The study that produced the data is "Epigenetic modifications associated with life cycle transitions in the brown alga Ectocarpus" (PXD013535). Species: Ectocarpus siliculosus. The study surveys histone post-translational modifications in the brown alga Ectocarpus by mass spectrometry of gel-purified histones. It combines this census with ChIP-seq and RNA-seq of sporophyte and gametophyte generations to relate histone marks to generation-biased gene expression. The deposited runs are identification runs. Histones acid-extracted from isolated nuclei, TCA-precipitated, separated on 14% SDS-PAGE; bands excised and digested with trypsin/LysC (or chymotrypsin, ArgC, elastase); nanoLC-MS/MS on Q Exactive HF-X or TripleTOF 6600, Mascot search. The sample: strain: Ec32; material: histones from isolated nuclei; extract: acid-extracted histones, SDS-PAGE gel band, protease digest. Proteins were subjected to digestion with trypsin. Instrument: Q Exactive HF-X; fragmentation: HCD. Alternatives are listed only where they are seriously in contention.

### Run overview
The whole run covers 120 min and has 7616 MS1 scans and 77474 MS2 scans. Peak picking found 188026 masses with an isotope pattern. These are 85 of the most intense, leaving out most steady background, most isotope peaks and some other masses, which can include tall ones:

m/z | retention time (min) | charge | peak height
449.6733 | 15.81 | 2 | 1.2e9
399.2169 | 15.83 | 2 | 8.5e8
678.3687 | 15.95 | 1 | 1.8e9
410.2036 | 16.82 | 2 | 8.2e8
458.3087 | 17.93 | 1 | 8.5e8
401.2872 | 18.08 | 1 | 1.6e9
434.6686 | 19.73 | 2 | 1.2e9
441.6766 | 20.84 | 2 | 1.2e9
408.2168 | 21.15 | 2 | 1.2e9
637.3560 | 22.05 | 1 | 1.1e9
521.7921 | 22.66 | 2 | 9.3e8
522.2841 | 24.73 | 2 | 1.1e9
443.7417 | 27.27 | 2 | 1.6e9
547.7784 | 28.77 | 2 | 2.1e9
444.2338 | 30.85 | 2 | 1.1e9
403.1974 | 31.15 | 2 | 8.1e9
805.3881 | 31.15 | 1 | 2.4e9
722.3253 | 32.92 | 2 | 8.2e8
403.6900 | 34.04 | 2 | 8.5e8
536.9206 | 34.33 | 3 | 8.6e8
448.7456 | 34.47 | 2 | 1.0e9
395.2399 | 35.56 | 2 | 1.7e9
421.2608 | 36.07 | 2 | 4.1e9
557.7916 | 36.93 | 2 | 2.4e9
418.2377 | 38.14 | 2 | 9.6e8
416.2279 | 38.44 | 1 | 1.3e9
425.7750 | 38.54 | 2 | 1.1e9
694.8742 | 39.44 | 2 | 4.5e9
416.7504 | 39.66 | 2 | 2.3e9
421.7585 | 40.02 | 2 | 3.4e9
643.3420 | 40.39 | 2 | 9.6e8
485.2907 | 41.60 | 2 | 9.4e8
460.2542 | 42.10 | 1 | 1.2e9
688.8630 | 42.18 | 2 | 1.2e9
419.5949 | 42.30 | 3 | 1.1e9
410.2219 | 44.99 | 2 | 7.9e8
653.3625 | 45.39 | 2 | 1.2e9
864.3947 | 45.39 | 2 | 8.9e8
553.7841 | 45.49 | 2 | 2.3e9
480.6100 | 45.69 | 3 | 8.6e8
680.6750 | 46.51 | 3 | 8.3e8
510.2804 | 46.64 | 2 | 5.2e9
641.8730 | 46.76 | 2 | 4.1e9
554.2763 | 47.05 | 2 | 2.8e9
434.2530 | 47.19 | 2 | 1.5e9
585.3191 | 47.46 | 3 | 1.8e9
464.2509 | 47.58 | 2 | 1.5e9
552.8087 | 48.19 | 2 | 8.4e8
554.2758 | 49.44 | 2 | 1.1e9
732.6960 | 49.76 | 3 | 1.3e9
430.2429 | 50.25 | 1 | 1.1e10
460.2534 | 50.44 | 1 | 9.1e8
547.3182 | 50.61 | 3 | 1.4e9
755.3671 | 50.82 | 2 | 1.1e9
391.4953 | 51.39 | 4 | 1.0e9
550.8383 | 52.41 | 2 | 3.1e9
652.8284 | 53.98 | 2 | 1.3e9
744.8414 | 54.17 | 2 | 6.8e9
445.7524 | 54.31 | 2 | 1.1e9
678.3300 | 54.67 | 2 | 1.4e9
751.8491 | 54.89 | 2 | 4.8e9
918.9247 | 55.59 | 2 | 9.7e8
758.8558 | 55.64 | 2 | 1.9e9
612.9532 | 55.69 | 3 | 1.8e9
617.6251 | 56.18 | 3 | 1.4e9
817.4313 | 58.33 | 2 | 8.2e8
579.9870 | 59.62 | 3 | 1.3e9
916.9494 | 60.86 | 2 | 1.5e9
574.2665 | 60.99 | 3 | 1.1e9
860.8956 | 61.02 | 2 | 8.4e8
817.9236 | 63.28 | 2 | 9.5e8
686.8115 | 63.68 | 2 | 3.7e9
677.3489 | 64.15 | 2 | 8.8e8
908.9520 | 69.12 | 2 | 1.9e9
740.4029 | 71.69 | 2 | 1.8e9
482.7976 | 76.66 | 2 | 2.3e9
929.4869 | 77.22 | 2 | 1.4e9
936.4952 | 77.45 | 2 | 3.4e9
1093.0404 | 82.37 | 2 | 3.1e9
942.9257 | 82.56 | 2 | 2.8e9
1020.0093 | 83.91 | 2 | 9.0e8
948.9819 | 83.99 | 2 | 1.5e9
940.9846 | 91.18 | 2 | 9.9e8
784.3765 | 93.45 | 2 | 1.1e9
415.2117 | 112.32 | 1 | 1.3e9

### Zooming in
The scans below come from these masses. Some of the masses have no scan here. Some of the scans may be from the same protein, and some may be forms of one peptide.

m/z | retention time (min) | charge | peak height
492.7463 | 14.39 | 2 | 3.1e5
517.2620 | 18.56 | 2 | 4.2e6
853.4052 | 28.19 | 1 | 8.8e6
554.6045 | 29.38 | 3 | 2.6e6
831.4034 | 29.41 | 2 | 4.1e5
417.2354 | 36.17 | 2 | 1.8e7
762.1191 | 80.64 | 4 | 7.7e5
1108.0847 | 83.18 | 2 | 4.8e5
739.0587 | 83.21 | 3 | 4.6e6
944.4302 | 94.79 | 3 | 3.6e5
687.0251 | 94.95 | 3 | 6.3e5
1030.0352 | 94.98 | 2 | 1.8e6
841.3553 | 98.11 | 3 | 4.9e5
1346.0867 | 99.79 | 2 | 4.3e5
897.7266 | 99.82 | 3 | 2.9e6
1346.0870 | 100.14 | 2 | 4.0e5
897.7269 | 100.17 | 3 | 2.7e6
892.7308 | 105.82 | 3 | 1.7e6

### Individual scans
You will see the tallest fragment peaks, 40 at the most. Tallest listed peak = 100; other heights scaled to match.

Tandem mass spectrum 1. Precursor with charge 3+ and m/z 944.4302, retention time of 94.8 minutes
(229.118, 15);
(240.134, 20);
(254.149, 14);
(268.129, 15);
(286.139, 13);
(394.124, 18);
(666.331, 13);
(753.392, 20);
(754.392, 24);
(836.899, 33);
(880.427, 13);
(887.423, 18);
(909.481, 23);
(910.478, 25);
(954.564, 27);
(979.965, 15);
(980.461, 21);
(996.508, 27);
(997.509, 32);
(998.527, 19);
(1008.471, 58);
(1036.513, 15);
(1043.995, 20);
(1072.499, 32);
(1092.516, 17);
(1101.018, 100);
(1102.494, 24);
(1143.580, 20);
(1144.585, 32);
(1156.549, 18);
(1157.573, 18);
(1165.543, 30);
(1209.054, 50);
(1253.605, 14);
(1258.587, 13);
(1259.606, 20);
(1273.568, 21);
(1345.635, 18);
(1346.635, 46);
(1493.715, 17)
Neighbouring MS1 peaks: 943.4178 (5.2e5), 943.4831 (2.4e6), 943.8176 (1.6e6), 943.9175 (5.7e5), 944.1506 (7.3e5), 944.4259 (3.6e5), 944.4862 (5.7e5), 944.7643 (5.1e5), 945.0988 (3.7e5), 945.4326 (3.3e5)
Peptide candidates:
#1 EGVESEGGAGGQTPEDIFSMFFGGGGRR [90%]
Source protein: Heat shock protein 40 (Hsp, D7FQK4)
Marked peaks: 229.118 = int VE; 268.129 = b3-H2O; 286.139 = b3; 666.331 = y12++; 836.899 = y15++; 887.423 = y16++; 979.965 = y18++; 980.461 = y18++ isotope; 1008.471 = y19++; 1043.995 = y20++; 1072.499 = y21++; 1092.516 = y22-NH3++; 1101.018 = y22++; 1165.543 = y23++; 1209.054 = y24++; 1273.568 = y25++

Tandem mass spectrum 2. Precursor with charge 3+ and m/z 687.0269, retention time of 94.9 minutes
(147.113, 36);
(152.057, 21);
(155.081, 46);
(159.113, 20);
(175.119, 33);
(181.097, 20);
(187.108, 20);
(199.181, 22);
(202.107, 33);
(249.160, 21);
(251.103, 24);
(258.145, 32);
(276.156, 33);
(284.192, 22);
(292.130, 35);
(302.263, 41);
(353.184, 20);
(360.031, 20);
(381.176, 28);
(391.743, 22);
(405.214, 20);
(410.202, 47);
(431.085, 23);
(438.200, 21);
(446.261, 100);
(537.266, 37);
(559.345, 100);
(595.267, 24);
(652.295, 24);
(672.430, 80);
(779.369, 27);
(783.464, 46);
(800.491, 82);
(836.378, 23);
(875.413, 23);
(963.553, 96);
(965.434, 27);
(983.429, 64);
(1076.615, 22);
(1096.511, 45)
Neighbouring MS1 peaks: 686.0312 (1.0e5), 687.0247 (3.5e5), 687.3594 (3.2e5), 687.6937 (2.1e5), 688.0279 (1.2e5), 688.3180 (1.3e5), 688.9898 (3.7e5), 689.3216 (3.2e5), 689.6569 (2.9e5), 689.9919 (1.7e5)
Peptide candidates:
#1 GPPADVDTTELYQILGIEK [99%]
Source protein: Heat shock protein 40 (Hsp, D7FQK4)
Marked peaks: 147.113 = y1; 155.081 = b2; 258.145 = y2-H2O; 276.156 = y2; 292.130 = int YQ; 381.176 = int PPAD; 391.743 = y7-H2O++; 405.214 = int LYQ; 410.202 = a5; 438.200 = b5; 446.261 = y4; 537.266 = b6; 559.345 = y5; 652.295 = b7; 672.430 = y6; 783.464 = y7-NH3; 800.491 = y7; 836.378 = b9-H2O; 963.553 = y8; 965.434 = b10-H2O; 983.429 = b10; 1096.511 = b11

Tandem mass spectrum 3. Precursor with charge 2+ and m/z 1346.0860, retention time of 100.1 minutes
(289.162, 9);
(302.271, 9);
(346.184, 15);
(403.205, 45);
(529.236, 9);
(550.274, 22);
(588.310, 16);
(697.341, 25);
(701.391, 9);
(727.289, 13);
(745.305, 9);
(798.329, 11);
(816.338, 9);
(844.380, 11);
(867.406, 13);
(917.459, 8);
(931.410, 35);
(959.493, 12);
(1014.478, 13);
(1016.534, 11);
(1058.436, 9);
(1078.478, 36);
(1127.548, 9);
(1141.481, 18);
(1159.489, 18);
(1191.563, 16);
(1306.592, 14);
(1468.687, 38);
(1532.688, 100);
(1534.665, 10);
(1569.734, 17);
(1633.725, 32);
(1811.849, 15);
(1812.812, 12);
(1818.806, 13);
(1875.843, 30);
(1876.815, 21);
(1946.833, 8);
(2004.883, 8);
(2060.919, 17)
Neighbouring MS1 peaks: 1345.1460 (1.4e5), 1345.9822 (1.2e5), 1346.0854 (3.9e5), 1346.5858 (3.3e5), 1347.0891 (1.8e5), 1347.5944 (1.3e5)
Peptide candidates:
#1 EGVESEGGAGGQTPEDIFSM[Oxidation]FFGGGGR [99%]
Source protein: Heat shock protein 40 (Hsp, D7FQK4)
Marked peaks: 289.162 = y3; 346.184 = y4; 403.205 = y5; 550.274 = y6; 697.341 = y7; 727.289 = b8-H2O; 745.305 = b8; 798.329 = b9-H2O; 816.338 = b9; 844.380 = y8; 867.406 = y9-CH4SO; 931.410 = y9; 1014.478 = y10-CH4SO; 1058.436 = b12; 1078.478 = y10; 1141.481 = b13-H2O; 1159.489 = b13; 1191.563 = y11; 1306.592 = y12; 1468.687 = y14-CH4SO; 1532.688 = y14; 1569.734 = y15-CH4SO; 1633.725 = y15; 1811.849 = y18-CH4SO; 1818.806 = y17; 1875.843 = y18; 2060.919 = y21

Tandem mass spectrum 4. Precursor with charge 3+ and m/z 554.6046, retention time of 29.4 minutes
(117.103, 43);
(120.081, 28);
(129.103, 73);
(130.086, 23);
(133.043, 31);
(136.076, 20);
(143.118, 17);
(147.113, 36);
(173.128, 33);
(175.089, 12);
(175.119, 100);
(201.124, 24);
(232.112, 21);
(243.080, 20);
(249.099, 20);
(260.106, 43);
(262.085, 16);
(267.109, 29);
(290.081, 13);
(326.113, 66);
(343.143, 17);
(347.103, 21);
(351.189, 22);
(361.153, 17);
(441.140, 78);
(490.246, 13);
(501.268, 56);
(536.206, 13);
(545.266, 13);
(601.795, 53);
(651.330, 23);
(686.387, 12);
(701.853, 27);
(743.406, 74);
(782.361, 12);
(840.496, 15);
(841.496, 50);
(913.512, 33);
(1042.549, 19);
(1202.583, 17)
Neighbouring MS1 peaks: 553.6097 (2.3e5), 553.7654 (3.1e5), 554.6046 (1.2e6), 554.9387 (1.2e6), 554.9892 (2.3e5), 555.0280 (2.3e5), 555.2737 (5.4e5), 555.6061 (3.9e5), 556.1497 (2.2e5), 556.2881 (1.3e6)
Peptide candidates:
#1 VC[Carbamidomethyl]TVC[Carbamidomethyl]EGIGGKPGAEK [99%]
Source protein: Heat shock protein 40 (Hsp, D7FQK4)
Marked peaks: 129.103 = y1-H2O; 130.086 = y1-NH3; 133.043 = C(cam) immonium; 147.113 = y1; 232.112 = a2; 260.106 = b2; 343.143 = b3-H2O; 347.103 = int C[Carbamidomethyl]EG; 361.153 = b3; 501.268 = y5; 601.795 = y12++; 651.330 = y13++; 686.387 = y7; 701.853 = y14++; 743.406 = y8; 913.512 = y10; 1042.549 = y11; 1202.583 = y12

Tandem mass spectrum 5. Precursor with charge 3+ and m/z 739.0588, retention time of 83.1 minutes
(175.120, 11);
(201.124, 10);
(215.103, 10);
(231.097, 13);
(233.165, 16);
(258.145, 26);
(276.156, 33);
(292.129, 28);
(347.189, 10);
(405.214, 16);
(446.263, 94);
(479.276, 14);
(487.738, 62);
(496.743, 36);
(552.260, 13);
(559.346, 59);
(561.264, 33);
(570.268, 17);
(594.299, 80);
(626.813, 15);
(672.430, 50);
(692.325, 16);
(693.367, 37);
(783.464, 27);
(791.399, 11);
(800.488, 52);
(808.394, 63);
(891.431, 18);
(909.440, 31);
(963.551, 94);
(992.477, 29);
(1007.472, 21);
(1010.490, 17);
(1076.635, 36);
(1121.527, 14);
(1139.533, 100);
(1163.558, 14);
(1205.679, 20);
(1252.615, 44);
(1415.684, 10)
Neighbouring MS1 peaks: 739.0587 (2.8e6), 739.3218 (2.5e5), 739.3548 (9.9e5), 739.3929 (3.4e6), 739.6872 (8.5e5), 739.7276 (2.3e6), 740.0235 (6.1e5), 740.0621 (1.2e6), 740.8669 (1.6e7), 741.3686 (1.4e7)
Against scan 2, this peptide measures about 156.10 Da heavier. Recurring here: scan 2's y2, y4, y5, y6, y7 and y8. Moved by the same mass: scan 2's b5 to 594.299 (b6 here), b6 to 693.367 (b7 here), b7 to 808.394 (b8 here), b10 to 1139.533 (b11 here), b11 to 1252.615 (b12 here).
Peptide candidates:
#1 RGPPADVDTTELYQILGIEK [99%]
Source protein: Heat shock protein 40 (Hsp, D7FQK4)
Marked peaks: 215.103 = int DV; 231.097 = int TE; 258.145 = y2-H2O; 276.156 = y2; 292.129 = int YQ; 347.189 = b7++; 405.214 = int LYQ; 446.263 = y4; 479.276 = b5; 496.743 = b10-H2O++; 559.346 = y5; 561.264 = b11-H2O++; 570.268 = b11++; 594.299 = b6; 626.813 = b12++; 672.430 = y6; 693.367 = b7; 783.464 = y7-NH3; 800.488 = y7; 808.394 = b8; 891.431 = b9-H2O; 909.440 = b9; 963.551 = y8; 992.477 = b10-H2O; 1010.490 = b10; 1076.635 = y9; 1121.527 = b11-H2O; 1139.533 = b11; 1205.679 = y10; 1252.615 = b12; 1415.684 = b13

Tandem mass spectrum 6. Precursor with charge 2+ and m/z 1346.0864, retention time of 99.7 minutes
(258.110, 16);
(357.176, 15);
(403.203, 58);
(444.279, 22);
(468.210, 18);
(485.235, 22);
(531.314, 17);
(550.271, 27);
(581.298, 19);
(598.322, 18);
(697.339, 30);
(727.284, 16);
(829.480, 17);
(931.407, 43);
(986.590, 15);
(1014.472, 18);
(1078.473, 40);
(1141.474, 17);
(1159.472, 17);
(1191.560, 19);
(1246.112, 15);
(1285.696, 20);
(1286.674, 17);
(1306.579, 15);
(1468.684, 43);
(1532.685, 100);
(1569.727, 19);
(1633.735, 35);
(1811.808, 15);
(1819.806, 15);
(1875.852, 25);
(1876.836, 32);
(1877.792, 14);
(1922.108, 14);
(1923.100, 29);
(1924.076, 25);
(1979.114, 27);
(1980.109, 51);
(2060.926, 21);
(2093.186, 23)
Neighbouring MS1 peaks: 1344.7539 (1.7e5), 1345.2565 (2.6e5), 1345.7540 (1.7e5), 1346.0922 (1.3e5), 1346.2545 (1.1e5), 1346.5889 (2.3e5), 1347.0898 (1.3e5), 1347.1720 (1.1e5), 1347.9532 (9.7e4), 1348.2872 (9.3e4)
The same precursor as scan 3 and at about the same time. The peaks in common include that scan's y9, y10, y11, y12, y14, y15, y18 and y21.
Peptide candidates:
#1 EGVESEGGAGGQTPEDIFSM[Oxidation]FFGGGGR [90%]
Source protein: Heat shock protein 40 (Hsp, D7FQK4)
Marked peaks: 403.203 = y5; 550.271 = y6; 697.339 = y7; 727.284 = b8-H2O; 931.407 = y9; 1014.472 = y10-CH4SO; 1078.473 = y10; 1141.474 = b13-H2O; 1159.472 = b13; 1191.560 = y11; 1306.579 = y12; 1468.684 = y14-CH4SO; 1532.685 = y14; 1569.727 = y15-CH4SO; 1633.735 = y15; 1875.852 = y18; 2060.926 = y21
Another precursor seems to contribute: QVEQILGPIDVLVNNAGVAVQSPSLK/2 at m/z 1344.75, with 357.176 = b3; 444.279 = y4; 485.235 = b4; 531.314 = y5; 598.322 = b5; 829.480 = y8

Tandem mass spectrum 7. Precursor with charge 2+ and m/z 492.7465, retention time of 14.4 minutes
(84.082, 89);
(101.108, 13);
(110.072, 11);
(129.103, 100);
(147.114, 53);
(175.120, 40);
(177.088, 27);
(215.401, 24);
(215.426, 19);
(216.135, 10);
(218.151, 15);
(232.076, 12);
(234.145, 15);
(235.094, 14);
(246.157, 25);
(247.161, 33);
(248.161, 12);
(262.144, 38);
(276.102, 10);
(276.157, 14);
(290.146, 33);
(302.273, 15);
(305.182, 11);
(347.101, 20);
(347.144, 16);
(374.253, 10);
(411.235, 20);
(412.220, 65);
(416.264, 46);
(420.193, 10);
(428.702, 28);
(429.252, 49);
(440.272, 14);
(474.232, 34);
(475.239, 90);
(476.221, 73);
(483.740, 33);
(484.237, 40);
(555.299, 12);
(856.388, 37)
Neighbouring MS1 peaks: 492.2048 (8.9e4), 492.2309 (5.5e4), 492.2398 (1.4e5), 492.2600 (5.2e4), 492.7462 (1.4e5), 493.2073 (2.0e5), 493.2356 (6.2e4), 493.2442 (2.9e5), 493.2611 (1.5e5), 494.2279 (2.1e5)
Peptide candidates:
#1 KGEDDRHK [75%]
Source protein: Heat shock protein 40 (Hsp, D7FQK4), if the peptide is right
Marked peaks: 84.082 = K-NH3 immonium; 101.108 = a1; 110.072 = H immonium; 129.103 = y1-H2O; 147.114 = y1; 428.702 = y7++; 440.272 = y3; 483.740 = parent-H2O++; 484.237 = parent-NH3++; 555.299 = y4; 856.388 = y7

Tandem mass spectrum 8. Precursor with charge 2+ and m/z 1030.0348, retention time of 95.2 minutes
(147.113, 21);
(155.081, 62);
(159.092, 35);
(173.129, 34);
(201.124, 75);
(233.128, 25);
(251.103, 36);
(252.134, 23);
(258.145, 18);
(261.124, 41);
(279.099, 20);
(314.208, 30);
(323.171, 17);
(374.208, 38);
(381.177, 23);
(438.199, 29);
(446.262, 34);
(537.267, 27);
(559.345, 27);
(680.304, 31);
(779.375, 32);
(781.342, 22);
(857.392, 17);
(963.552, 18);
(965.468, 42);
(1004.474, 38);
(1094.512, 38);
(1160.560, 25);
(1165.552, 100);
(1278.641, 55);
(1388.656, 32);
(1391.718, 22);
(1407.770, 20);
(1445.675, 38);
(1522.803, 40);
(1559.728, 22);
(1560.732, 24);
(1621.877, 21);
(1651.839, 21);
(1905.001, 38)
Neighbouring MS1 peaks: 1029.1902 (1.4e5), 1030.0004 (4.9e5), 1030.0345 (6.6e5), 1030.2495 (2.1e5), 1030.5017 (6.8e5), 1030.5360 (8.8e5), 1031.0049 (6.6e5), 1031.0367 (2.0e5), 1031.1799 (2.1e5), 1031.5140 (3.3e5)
The same neutral mass as scan 2, in a different charge state and at about the same time. Shared peaks include scan 2's b2, b5, b6, y1, y4, y5 and y8.
Peptide candidates:
#1 GPPADVDTTELYQILGIEK [99%]
Source protein: Heat shock protein 40 (Hsp, D7FQK4)
Marked peaks: 147.113 = y1; 155.081 = b2; 252.134 = b3; 258.145 = y2-H2O; 323.171 = b4; 381.177 = int PPAD; 438.199 = b5; 446.262 = y4; 537.267 = b6; 559.345 = y5; 963.552 = y8; 1407.770 = y12; 1522.803 = y13; 1621.877 = y14; 1905.001 = y17
Another precursor seems to contribute: DYEPYLIAESVVSGETMR/2 at m/z 1029.99, with 279.099 = b2; 680.304 = y6; 779.375 = y7; 781.342 = b6; 965.468 = b8; 1094.512 = b9; 1165.552 = y11; 1278.641 = y12; 1391.718 = y13; 1651.839 = y15

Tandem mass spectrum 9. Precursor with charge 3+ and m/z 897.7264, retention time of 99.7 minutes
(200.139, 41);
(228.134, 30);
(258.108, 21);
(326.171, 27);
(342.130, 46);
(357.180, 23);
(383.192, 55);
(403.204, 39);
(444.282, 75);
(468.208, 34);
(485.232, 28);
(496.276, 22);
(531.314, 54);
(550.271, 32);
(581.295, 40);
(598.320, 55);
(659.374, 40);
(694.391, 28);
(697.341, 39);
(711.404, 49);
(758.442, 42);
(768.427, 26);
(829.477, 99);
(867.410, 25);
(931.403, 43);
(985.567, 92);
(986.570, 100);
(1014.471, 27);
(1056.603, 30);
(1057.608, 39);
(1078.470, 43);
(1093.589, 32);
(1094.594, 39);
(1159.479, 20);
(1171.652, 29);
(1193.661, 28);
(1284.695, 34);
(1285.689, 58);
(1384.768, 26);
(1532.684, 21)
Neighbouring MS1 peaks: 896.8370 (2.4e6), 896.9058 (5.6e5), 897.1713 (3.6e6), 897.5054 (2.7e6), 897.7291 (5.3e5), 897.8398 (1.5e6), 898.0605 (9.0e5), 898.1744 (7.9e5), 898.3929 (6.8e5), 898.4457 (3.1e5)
Same neutral mass as scan 3, in a different charge state and at about the same time. Shared peaks include that scan's b13, y5, y6, y7, y9, y10 and y14.
Peptide candidates:
#1 EGVESEGGAGGQTPEDIFSM[Oxidation]FFGGGGR [60%]
Source protein: Heat shock protein 40 (Hsp, D7FQK4), if the peptide is right
Marked peaks: 403.204 = y5; 550.271 = y6; 697.341 = y7; 867.410 = y9-CH4SO; 931.403 = y9; 1014.471 = y10-CH4SO; 1078.470 = y10; 1159.479 = b13; 1532.684 = y14
Another precursor seems to contribute: QVEQILGPIDVLVNNAGVAVQSPSLK/3 at m/z 896.84, with 228.134 = b2; 444.282 = y4; 485.232 = b4; 531.314 = y5; 598.320 = b5; 659.374 = y6; 711.404 = b6; 758.442 = y7; 829.477 = y8; 985.567 = y10; 1056.603 = y11; 1093.589 = b10

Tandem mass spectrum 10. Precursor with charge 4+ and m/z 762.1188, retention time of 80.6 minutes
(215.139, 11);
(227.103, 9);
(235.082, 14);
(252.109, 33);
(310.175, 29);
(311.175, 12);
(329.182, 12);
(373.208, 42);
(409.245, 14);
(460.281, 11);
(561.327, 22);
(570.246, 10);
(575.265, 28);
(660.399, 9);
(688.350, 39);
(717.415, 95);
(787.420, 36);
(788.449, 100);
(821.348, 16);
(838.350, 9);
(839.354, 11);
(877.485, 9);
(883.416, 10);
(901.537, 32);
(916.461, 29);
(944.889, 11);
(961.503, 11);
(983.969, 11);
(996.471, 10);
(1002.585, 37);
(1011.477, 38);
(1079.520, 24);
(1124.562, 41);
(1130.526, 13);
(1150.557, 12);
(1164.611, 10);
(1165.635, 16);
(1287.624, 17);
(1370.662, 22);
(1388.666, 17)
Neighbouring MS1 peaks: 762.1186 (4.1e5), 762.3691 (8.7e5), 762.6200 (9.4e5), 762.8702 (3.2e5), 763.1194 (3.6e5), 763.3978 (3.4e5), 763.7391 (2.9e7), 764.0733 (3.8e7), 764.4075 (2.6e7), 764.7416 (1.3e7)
Peptide candidates:
#1 NHPDKGGDPEVFKEITMAYEVLSDPEK [90%]
Source protein: Heat shock protein 40 (Hsp, D7FQK4)
Marked peaks: 235.082 = b2-NH3; 252.109 = b2; 373.208 = y3; 575.265 = y5; 688.350 = y6; 787.420 = y7; 821.348 = b8; 916.461 = y8; 983.969 = b18++; 1079.520 = y9; 1150.557 = y10; 1388.666 = y25-H2O++

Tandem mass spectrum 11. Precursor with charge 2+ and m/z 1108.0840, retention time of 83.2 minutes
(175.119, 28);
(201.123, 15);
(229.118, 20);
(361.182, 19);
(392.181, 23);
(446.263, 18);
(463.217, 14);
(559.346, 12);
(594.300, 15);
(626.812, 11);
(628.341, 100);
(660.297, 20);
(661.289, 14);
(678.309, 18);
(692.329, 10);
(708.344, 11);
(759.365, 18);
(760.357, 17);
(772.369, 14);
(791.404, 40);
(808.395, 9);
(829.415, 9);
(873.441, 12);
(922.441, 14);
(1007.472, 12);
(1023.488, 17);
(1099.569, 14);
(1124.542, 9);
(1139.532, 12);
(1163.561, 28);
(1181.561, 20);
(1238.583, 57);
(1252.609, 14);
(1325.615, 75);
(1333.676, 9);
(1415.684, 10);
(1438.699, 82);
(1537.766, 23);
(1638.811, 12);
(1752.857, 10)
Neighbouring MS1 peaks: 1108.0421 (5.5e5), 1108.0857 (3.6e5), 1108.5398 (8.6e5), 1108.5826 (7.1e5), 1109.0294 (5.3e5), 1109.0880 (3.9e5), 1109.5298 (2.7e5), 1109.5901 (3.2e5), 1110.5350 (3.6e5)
The same neutral mass as scan 5, at another charge and at about the same time. Shared peaks include that scan's b6, b8, b11, b12, b12++, b13, y4 and y5.
Peptide candidates:
#1 RGPPADVDTTELYQILGIEK [90%]
Source protein: Heat shock protein 40 (Hsp, D7FQK4)
Marked peaks: 446.263 = y4; 559.346 = y5; 594.300 = b6; 626.812 = b12++; 708.344 = b13++; 772.369 = b14++; 808.395 = b8; 1099.569 = parent-NH3++; 1139.532 = b11; 1252.609 = b12; 1415.684 = b13; 1638.811 = b15-H2O
Another precursor seems to contribute: FLSSVSM[Oxidation]DGIGVDTVDLADMK/2 at m/z 1108.53, with 692.329 = y6; 1007.472 = y9; 1163.561 = y11; 1333.676 = y13

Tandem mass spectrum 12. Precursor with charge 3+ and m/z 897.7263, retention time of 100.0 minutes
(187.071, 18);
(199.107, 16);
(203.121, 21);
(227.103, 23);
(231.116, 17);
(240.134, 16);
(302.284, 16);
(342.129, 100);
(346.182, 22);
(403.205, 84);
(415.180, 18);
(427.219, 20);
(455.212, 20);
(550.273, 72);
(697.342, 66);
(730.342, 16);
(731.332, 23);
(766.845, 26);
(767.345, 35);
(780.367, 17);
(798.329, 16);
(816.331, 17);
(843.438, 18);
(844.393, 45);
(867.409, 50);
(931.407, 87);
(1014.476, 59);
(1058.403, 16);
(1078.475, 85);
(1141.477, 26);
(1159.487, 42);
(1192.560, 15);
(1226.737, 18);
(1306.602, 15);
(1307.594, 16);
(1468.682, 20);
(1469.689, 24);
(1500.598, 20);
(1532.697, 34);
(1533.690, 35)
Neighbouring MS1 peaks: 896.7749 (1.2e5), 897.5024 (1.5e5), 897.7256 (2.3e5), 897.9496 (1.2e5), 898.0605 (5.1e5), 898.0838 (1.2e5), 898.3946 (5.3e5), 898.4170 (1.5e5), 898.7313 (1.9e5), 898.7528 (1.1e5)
Same neutral mass as scan 3, in a different charge state and at about the same time. Recurring here: scan 3's y4, y5, y6, y7, y9, y10, y12 and y14.
Peptide candidates:
#1 EGVESEGGAGGQTPEDIFSM[Oxidation]FFGGGGR [99%]
Source protein: Heat shock protein 40 (Hsp, D7FQK4)
Marked peaks: 187.071 = b2; 199.107 = int TP; 227.103 = int PE; 342.129 = int PED; 346.182 = y4; 403.205 = y5; 415.180 = b4; 455.212 = int PEDI; 550.273 = y6; 697.342 = y7; 766.845 = y14++; 767.345 = y14++ isotope; 798.329 = b9-H2O; 816.331 = b9; 867.409 = y9-CH4SO; 931.407 = y9; 1014.476 = y10-CH4SO; 1078.475 = y10; 1141.477 = b13-H2O; 1159.487 = b13; 1306.602 = y12; 1468.682 = y14-CH4SO; 1469.689 = y14-CH4SO isotope; 1500.598 = b16; 1532.697 = y14; 1533.690 = y14 isotope

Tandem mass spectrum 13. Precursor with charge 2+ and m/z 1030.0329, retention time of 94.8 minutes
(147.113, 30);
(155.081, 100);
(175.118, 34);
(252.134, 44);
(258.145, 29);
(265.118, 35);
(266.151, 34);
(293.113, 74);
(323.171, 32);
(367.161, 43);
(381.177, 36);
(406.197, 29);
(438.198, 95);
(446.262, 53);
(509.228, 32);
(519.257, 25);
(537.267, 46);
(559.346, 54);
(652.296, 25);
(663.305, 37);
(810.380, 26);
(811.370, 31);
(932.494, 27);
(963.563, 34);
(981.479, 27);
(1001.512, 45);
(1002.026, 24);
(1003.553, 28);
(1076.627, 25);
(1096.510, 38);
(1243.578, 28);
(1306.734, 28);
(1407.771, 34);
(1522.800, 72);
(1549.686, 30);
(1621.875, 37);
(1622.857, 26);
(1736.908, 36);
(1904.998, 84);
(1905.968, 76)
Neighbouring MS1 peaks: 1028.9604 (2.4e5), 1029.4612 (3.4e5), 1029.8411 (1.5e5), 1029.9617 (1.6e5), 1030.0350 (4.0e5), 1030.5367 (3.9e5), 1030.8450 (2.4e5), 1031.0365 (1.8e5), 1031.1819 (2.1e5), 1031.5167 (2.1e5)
Same precursor as scan 8 and at about the same time. Recurring here: that scan's y1, y4, y5, y8, y12, y13, y14 and y17.
Peptide candidates:
#1 GPPADVDTTELYQILGIEK [99%]
Source protein: Heat shock protein 40 (Hsp, D7FQK4)
Marked peaks: 147.113 = y1; 155.081 = b2; 252.134 = b3; 258.145 = y2-H2O; 266.151 = int PPA; 323.171 = b4; 381.177 = int PPAD; 406.197 = int ELY; 438.198 = b5; 446.262 = y4; 519.257 = b6-H2O; 537.267 = b6; 559.346 = y5; 652.296 = b7; 963.563 = y8; 1001.512 = y18++; 1076.627 = y9; 1096.510 = b11; 1306.734 = y11; 1407.771 = y12; 1522.800 = y13; 1621.875 = y14; 1736.908 = y15; 1904.998 = y17

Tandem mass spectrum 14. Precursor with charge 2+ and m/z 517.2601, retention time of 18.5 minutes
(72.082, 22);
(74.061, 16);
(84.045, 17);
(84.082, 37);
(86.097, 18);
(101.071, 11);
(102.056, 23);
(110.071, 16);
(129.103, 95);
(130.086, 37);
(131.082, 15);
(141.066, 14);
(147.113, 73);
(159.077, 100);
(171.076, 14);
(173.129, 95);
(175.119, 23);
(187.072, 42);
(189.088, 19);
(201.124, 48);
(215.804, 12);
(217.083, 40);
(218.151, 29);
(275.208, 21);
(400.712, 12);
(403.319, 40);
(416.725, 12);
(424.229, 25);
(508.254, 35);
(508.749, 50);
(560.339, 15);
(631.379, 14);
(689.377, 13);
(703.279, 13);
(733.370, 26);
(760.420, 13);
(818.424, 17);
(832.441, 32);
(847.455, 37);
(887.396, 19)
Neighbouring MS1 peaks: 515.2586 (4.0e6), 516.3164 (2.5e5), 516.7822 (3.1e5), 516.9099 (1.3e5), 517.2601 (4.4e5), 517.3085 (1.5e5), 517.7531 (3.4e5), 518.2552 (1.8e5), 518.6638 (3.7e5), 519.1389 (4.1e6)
Peptide candidates:
#1 DASENEIKK [80%]
Source protein: Heat shock protein 40 (Hsp, D7FQK4), if the peptide is right
Marked peaks: 84.045 = E-H2O immonium; 84.082 = K-NH3 immonium; 86.097 = L/I immonium; 102.056 = E immonium; 129.103 = y1-H2O; 130.086 = y1-NH3; 147.113 = y1; 159.077 = a2; 187.072 = b2; 275.208 = y2; 424.229 = y7++; 508.254 = parent-H2O++; 508.749 = parent-NH3++; 631.379 = y5; 760.420 = y6; 847.455 = y7

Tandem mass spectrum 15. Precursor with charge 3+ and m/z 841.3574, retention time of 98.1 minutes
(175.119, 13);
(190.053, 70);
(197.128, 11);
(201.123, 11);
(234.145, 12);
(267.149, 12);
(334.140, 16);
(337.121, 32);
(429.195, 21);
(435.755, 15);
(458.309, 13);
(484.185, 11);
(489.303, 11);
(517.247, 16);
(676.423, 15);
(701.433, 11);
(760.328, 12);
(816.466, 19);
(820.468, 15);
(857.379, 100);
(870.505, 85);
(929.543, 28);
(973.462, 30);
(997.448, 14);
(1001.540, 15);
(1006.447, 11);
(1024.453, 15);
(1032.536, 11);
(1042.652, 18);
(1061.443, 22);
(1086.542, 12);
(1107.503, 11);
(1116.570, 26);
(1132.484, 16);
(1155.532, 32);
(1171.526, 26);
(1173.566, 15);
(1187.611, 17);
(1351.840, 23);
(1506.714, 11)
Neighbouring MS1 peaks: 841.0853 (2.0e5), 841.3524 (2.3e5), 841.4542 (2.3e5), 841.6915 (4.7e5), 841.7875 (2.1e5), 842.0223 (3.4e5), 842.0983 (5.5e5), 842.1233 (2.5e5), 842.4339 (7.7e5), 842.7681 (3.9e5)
Peptide candidates:
#1 [Acetyl]-M[Oxidation]FFGGGSPFEQFAGM[Oxidation]PGGEGGGGGGR [90%]
Source protein: Heat shock protein 40 (Hsp, D7FQK4)
Marked peaks: 175.119 = y1; 190.053 = b1; 337.121 = b2; 429.195 = y11++; 484.185 = b3; 517.247 = y7; 760.328 = y10; 857.379 = y11; 997.448 = y13-CH4SO; 1061.443 = y13; 1132.484 = y14

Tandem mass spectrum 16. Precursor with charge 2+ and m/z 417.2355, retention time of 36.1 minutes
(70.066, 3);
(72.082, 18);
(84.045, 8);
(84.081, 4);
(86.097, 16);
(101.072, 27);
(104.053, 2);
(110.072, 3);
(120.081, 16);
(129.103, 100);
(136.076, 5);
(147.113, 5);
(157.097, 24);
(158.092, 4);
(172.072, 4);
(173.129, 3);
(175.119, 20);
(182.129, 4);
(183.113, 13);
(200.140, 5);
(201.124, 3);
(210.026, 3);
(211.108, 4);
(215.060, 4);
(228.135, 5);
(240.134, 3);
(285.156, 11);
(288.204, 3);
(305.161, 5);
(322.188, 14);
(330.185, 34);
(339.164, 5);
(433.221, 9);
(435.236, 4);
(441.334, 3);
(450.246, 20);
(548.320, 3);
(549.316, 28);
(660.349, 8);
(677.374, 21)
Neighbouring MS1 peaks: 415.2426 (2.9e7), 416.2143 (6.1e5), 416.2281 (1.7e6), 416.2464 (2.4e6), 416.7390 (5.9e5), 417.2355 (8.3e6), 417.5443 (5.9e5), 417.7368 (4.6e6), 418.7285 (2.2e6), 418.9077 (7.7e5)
Peptide candidates:
#1 GVQVQFR [99%]
Source protein: Heat shock protein 40 (Hsp, D7FQK4)
Marked peaks: 72.082 = V immonium; 84.045 = Q-NH3 immonium; 101.072 = Q immonium; 120.081 = F immonium; 129.103 = a2; 157.097 = b2; 158.092 = y1-NH3; 175.119 = y1; 200.140 = int VQ-CO; 228.135 = int VQ; 285.156 = b3; 305.161 = y2-NH3; 322.188 = y2; 433.221 = y3-NH3; 450.246 = y3; 549.316 = y4; 660.349 = y5-NH3; 677.374 = y5

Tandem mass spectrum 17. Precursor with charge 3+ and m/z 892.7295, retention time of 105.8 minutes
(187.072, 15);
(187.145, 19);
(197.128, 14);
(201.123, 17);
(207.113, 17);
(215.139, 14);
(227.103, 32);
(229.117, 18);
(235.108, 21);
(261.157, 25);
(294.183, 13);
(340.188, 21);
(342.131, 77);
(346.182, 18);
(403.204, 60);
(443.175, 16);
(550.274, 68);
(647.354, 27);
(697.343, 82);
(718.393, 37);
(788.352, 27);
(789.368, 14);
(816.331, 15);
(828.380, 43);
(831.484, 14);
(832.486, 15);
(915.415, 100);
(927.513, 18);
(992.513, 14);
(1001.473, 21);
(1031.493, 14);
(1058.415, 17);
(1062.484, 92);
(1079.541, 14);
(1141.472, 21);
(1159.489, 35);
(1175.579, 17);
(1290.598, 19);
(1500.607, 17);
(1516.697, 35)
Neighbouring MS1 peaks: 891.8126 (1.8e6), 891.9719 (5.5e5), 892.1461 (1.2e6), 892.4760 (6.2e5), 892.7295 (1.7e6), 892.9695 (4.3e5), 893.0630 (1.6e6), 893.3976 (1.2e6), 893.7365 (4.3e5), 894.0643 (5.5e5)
Peptide candidates:
#1 EGVESEGGAGGQTPEDIFSMFFGGGGR via the M+1 peak [90%]
Source protein: Heat shock protein 40 (Hsp, D7FQK4)
Marked peaks: 187.072 = b2; 201.123 = int VE-CO; 207.113 = int FS-CO; 227.103 = int PE; 229.117 = int VE; 235.108 = int FS; 342.131 = int PED; 346.182 = y4; 403.204 = y5; 443.175 = int TPED; 550.274 = y6; 697.343 = y7; 816.331 = b9; 828.380 = y8; 915.415 = y9; 1062.484 = y10; 1141.472 = b13-H2O; 1159.489 = b13; 1175.579 = y11; 1290.598 = y12; 1500.607 = b16; 1516.697 = y14

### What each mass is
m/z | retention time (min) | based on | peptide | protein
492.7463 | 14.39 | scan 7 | KGEDDRHK (uncertain) | Hsp, if the peptide is right
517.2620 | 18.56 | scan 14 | DASENEIKK (uncertain) | Hsp, if the peptide is right
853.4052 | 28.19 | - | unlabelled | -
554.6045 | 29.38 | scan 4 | VC[Carbamidomethyl]TVC[Carbamidomethyl]EGIGGKPGAEK | Hsp
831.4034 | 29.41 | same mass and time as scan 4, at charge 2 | VC[Carbamidomethyl]TVC[Carbamidomethyl]EGIGGKPGAEK | Hsp
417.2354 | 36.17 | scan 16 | GVQVQFR | Hsp
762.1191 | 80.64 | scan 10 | NHPDKGGDPEVFKEITMAYEVLSDPEK | Hsp
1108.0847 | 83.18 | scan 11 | RGPPADVDTTELYQILGIEK | Hsp
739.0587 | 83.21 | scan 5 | RGPPADVDTTELYQILGIEK | Hsp
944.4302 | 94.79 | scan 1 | EGVESEGGAGGQTPEDIFSMFFGGGGRR | Hsp
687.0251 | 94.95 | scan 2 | GPPADVDTTELYQILGIEK | Hsp
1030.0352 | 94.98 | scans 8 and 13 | GPPADVDTTELYQILGIEK | Hsp
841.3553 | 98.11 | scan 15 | [Acetyl]-M[Oxidation]FFGGGSPFEQFAGM[Oxidation]PGGEGGGGGGR | Hsp
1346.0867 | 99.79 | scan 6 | EGVESEGGAGGQTPEDIFSM[Oxidation]FFGGGGR | Hsp
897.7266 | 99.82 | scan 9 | EGVESEGGAGGQTPEDIFSM[Oxidation]FFGGGGR (uncertain) | Hsp, if the peptide is right
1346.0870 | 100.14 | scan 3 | EGVESEGGAGGQTPEDIFSM[Oxidation]FFGGGGR | Hsp
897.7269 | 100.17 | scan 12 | EGVESEGGAGGQTPEDIFSM[Oxidation]FFGGGGR | Hsp
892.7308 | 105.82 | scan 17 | EGVESEGGAGGQTPEDIFSMFFGGGGR via the M+1 peak | Hsp

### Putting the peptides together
- Scans 1, 2, 3, 4, 5, 6, 8, 10, 11, 12, 13, 15, 16 and 17: 8 peptides of Heat shock protein 40 (Hsp, D7FQK4). These scans cover residues 1-46, 64-90, 100-127, 162-177 and 186-192 of its 430 residues. Scans 7, 9 and 14 may belong here too.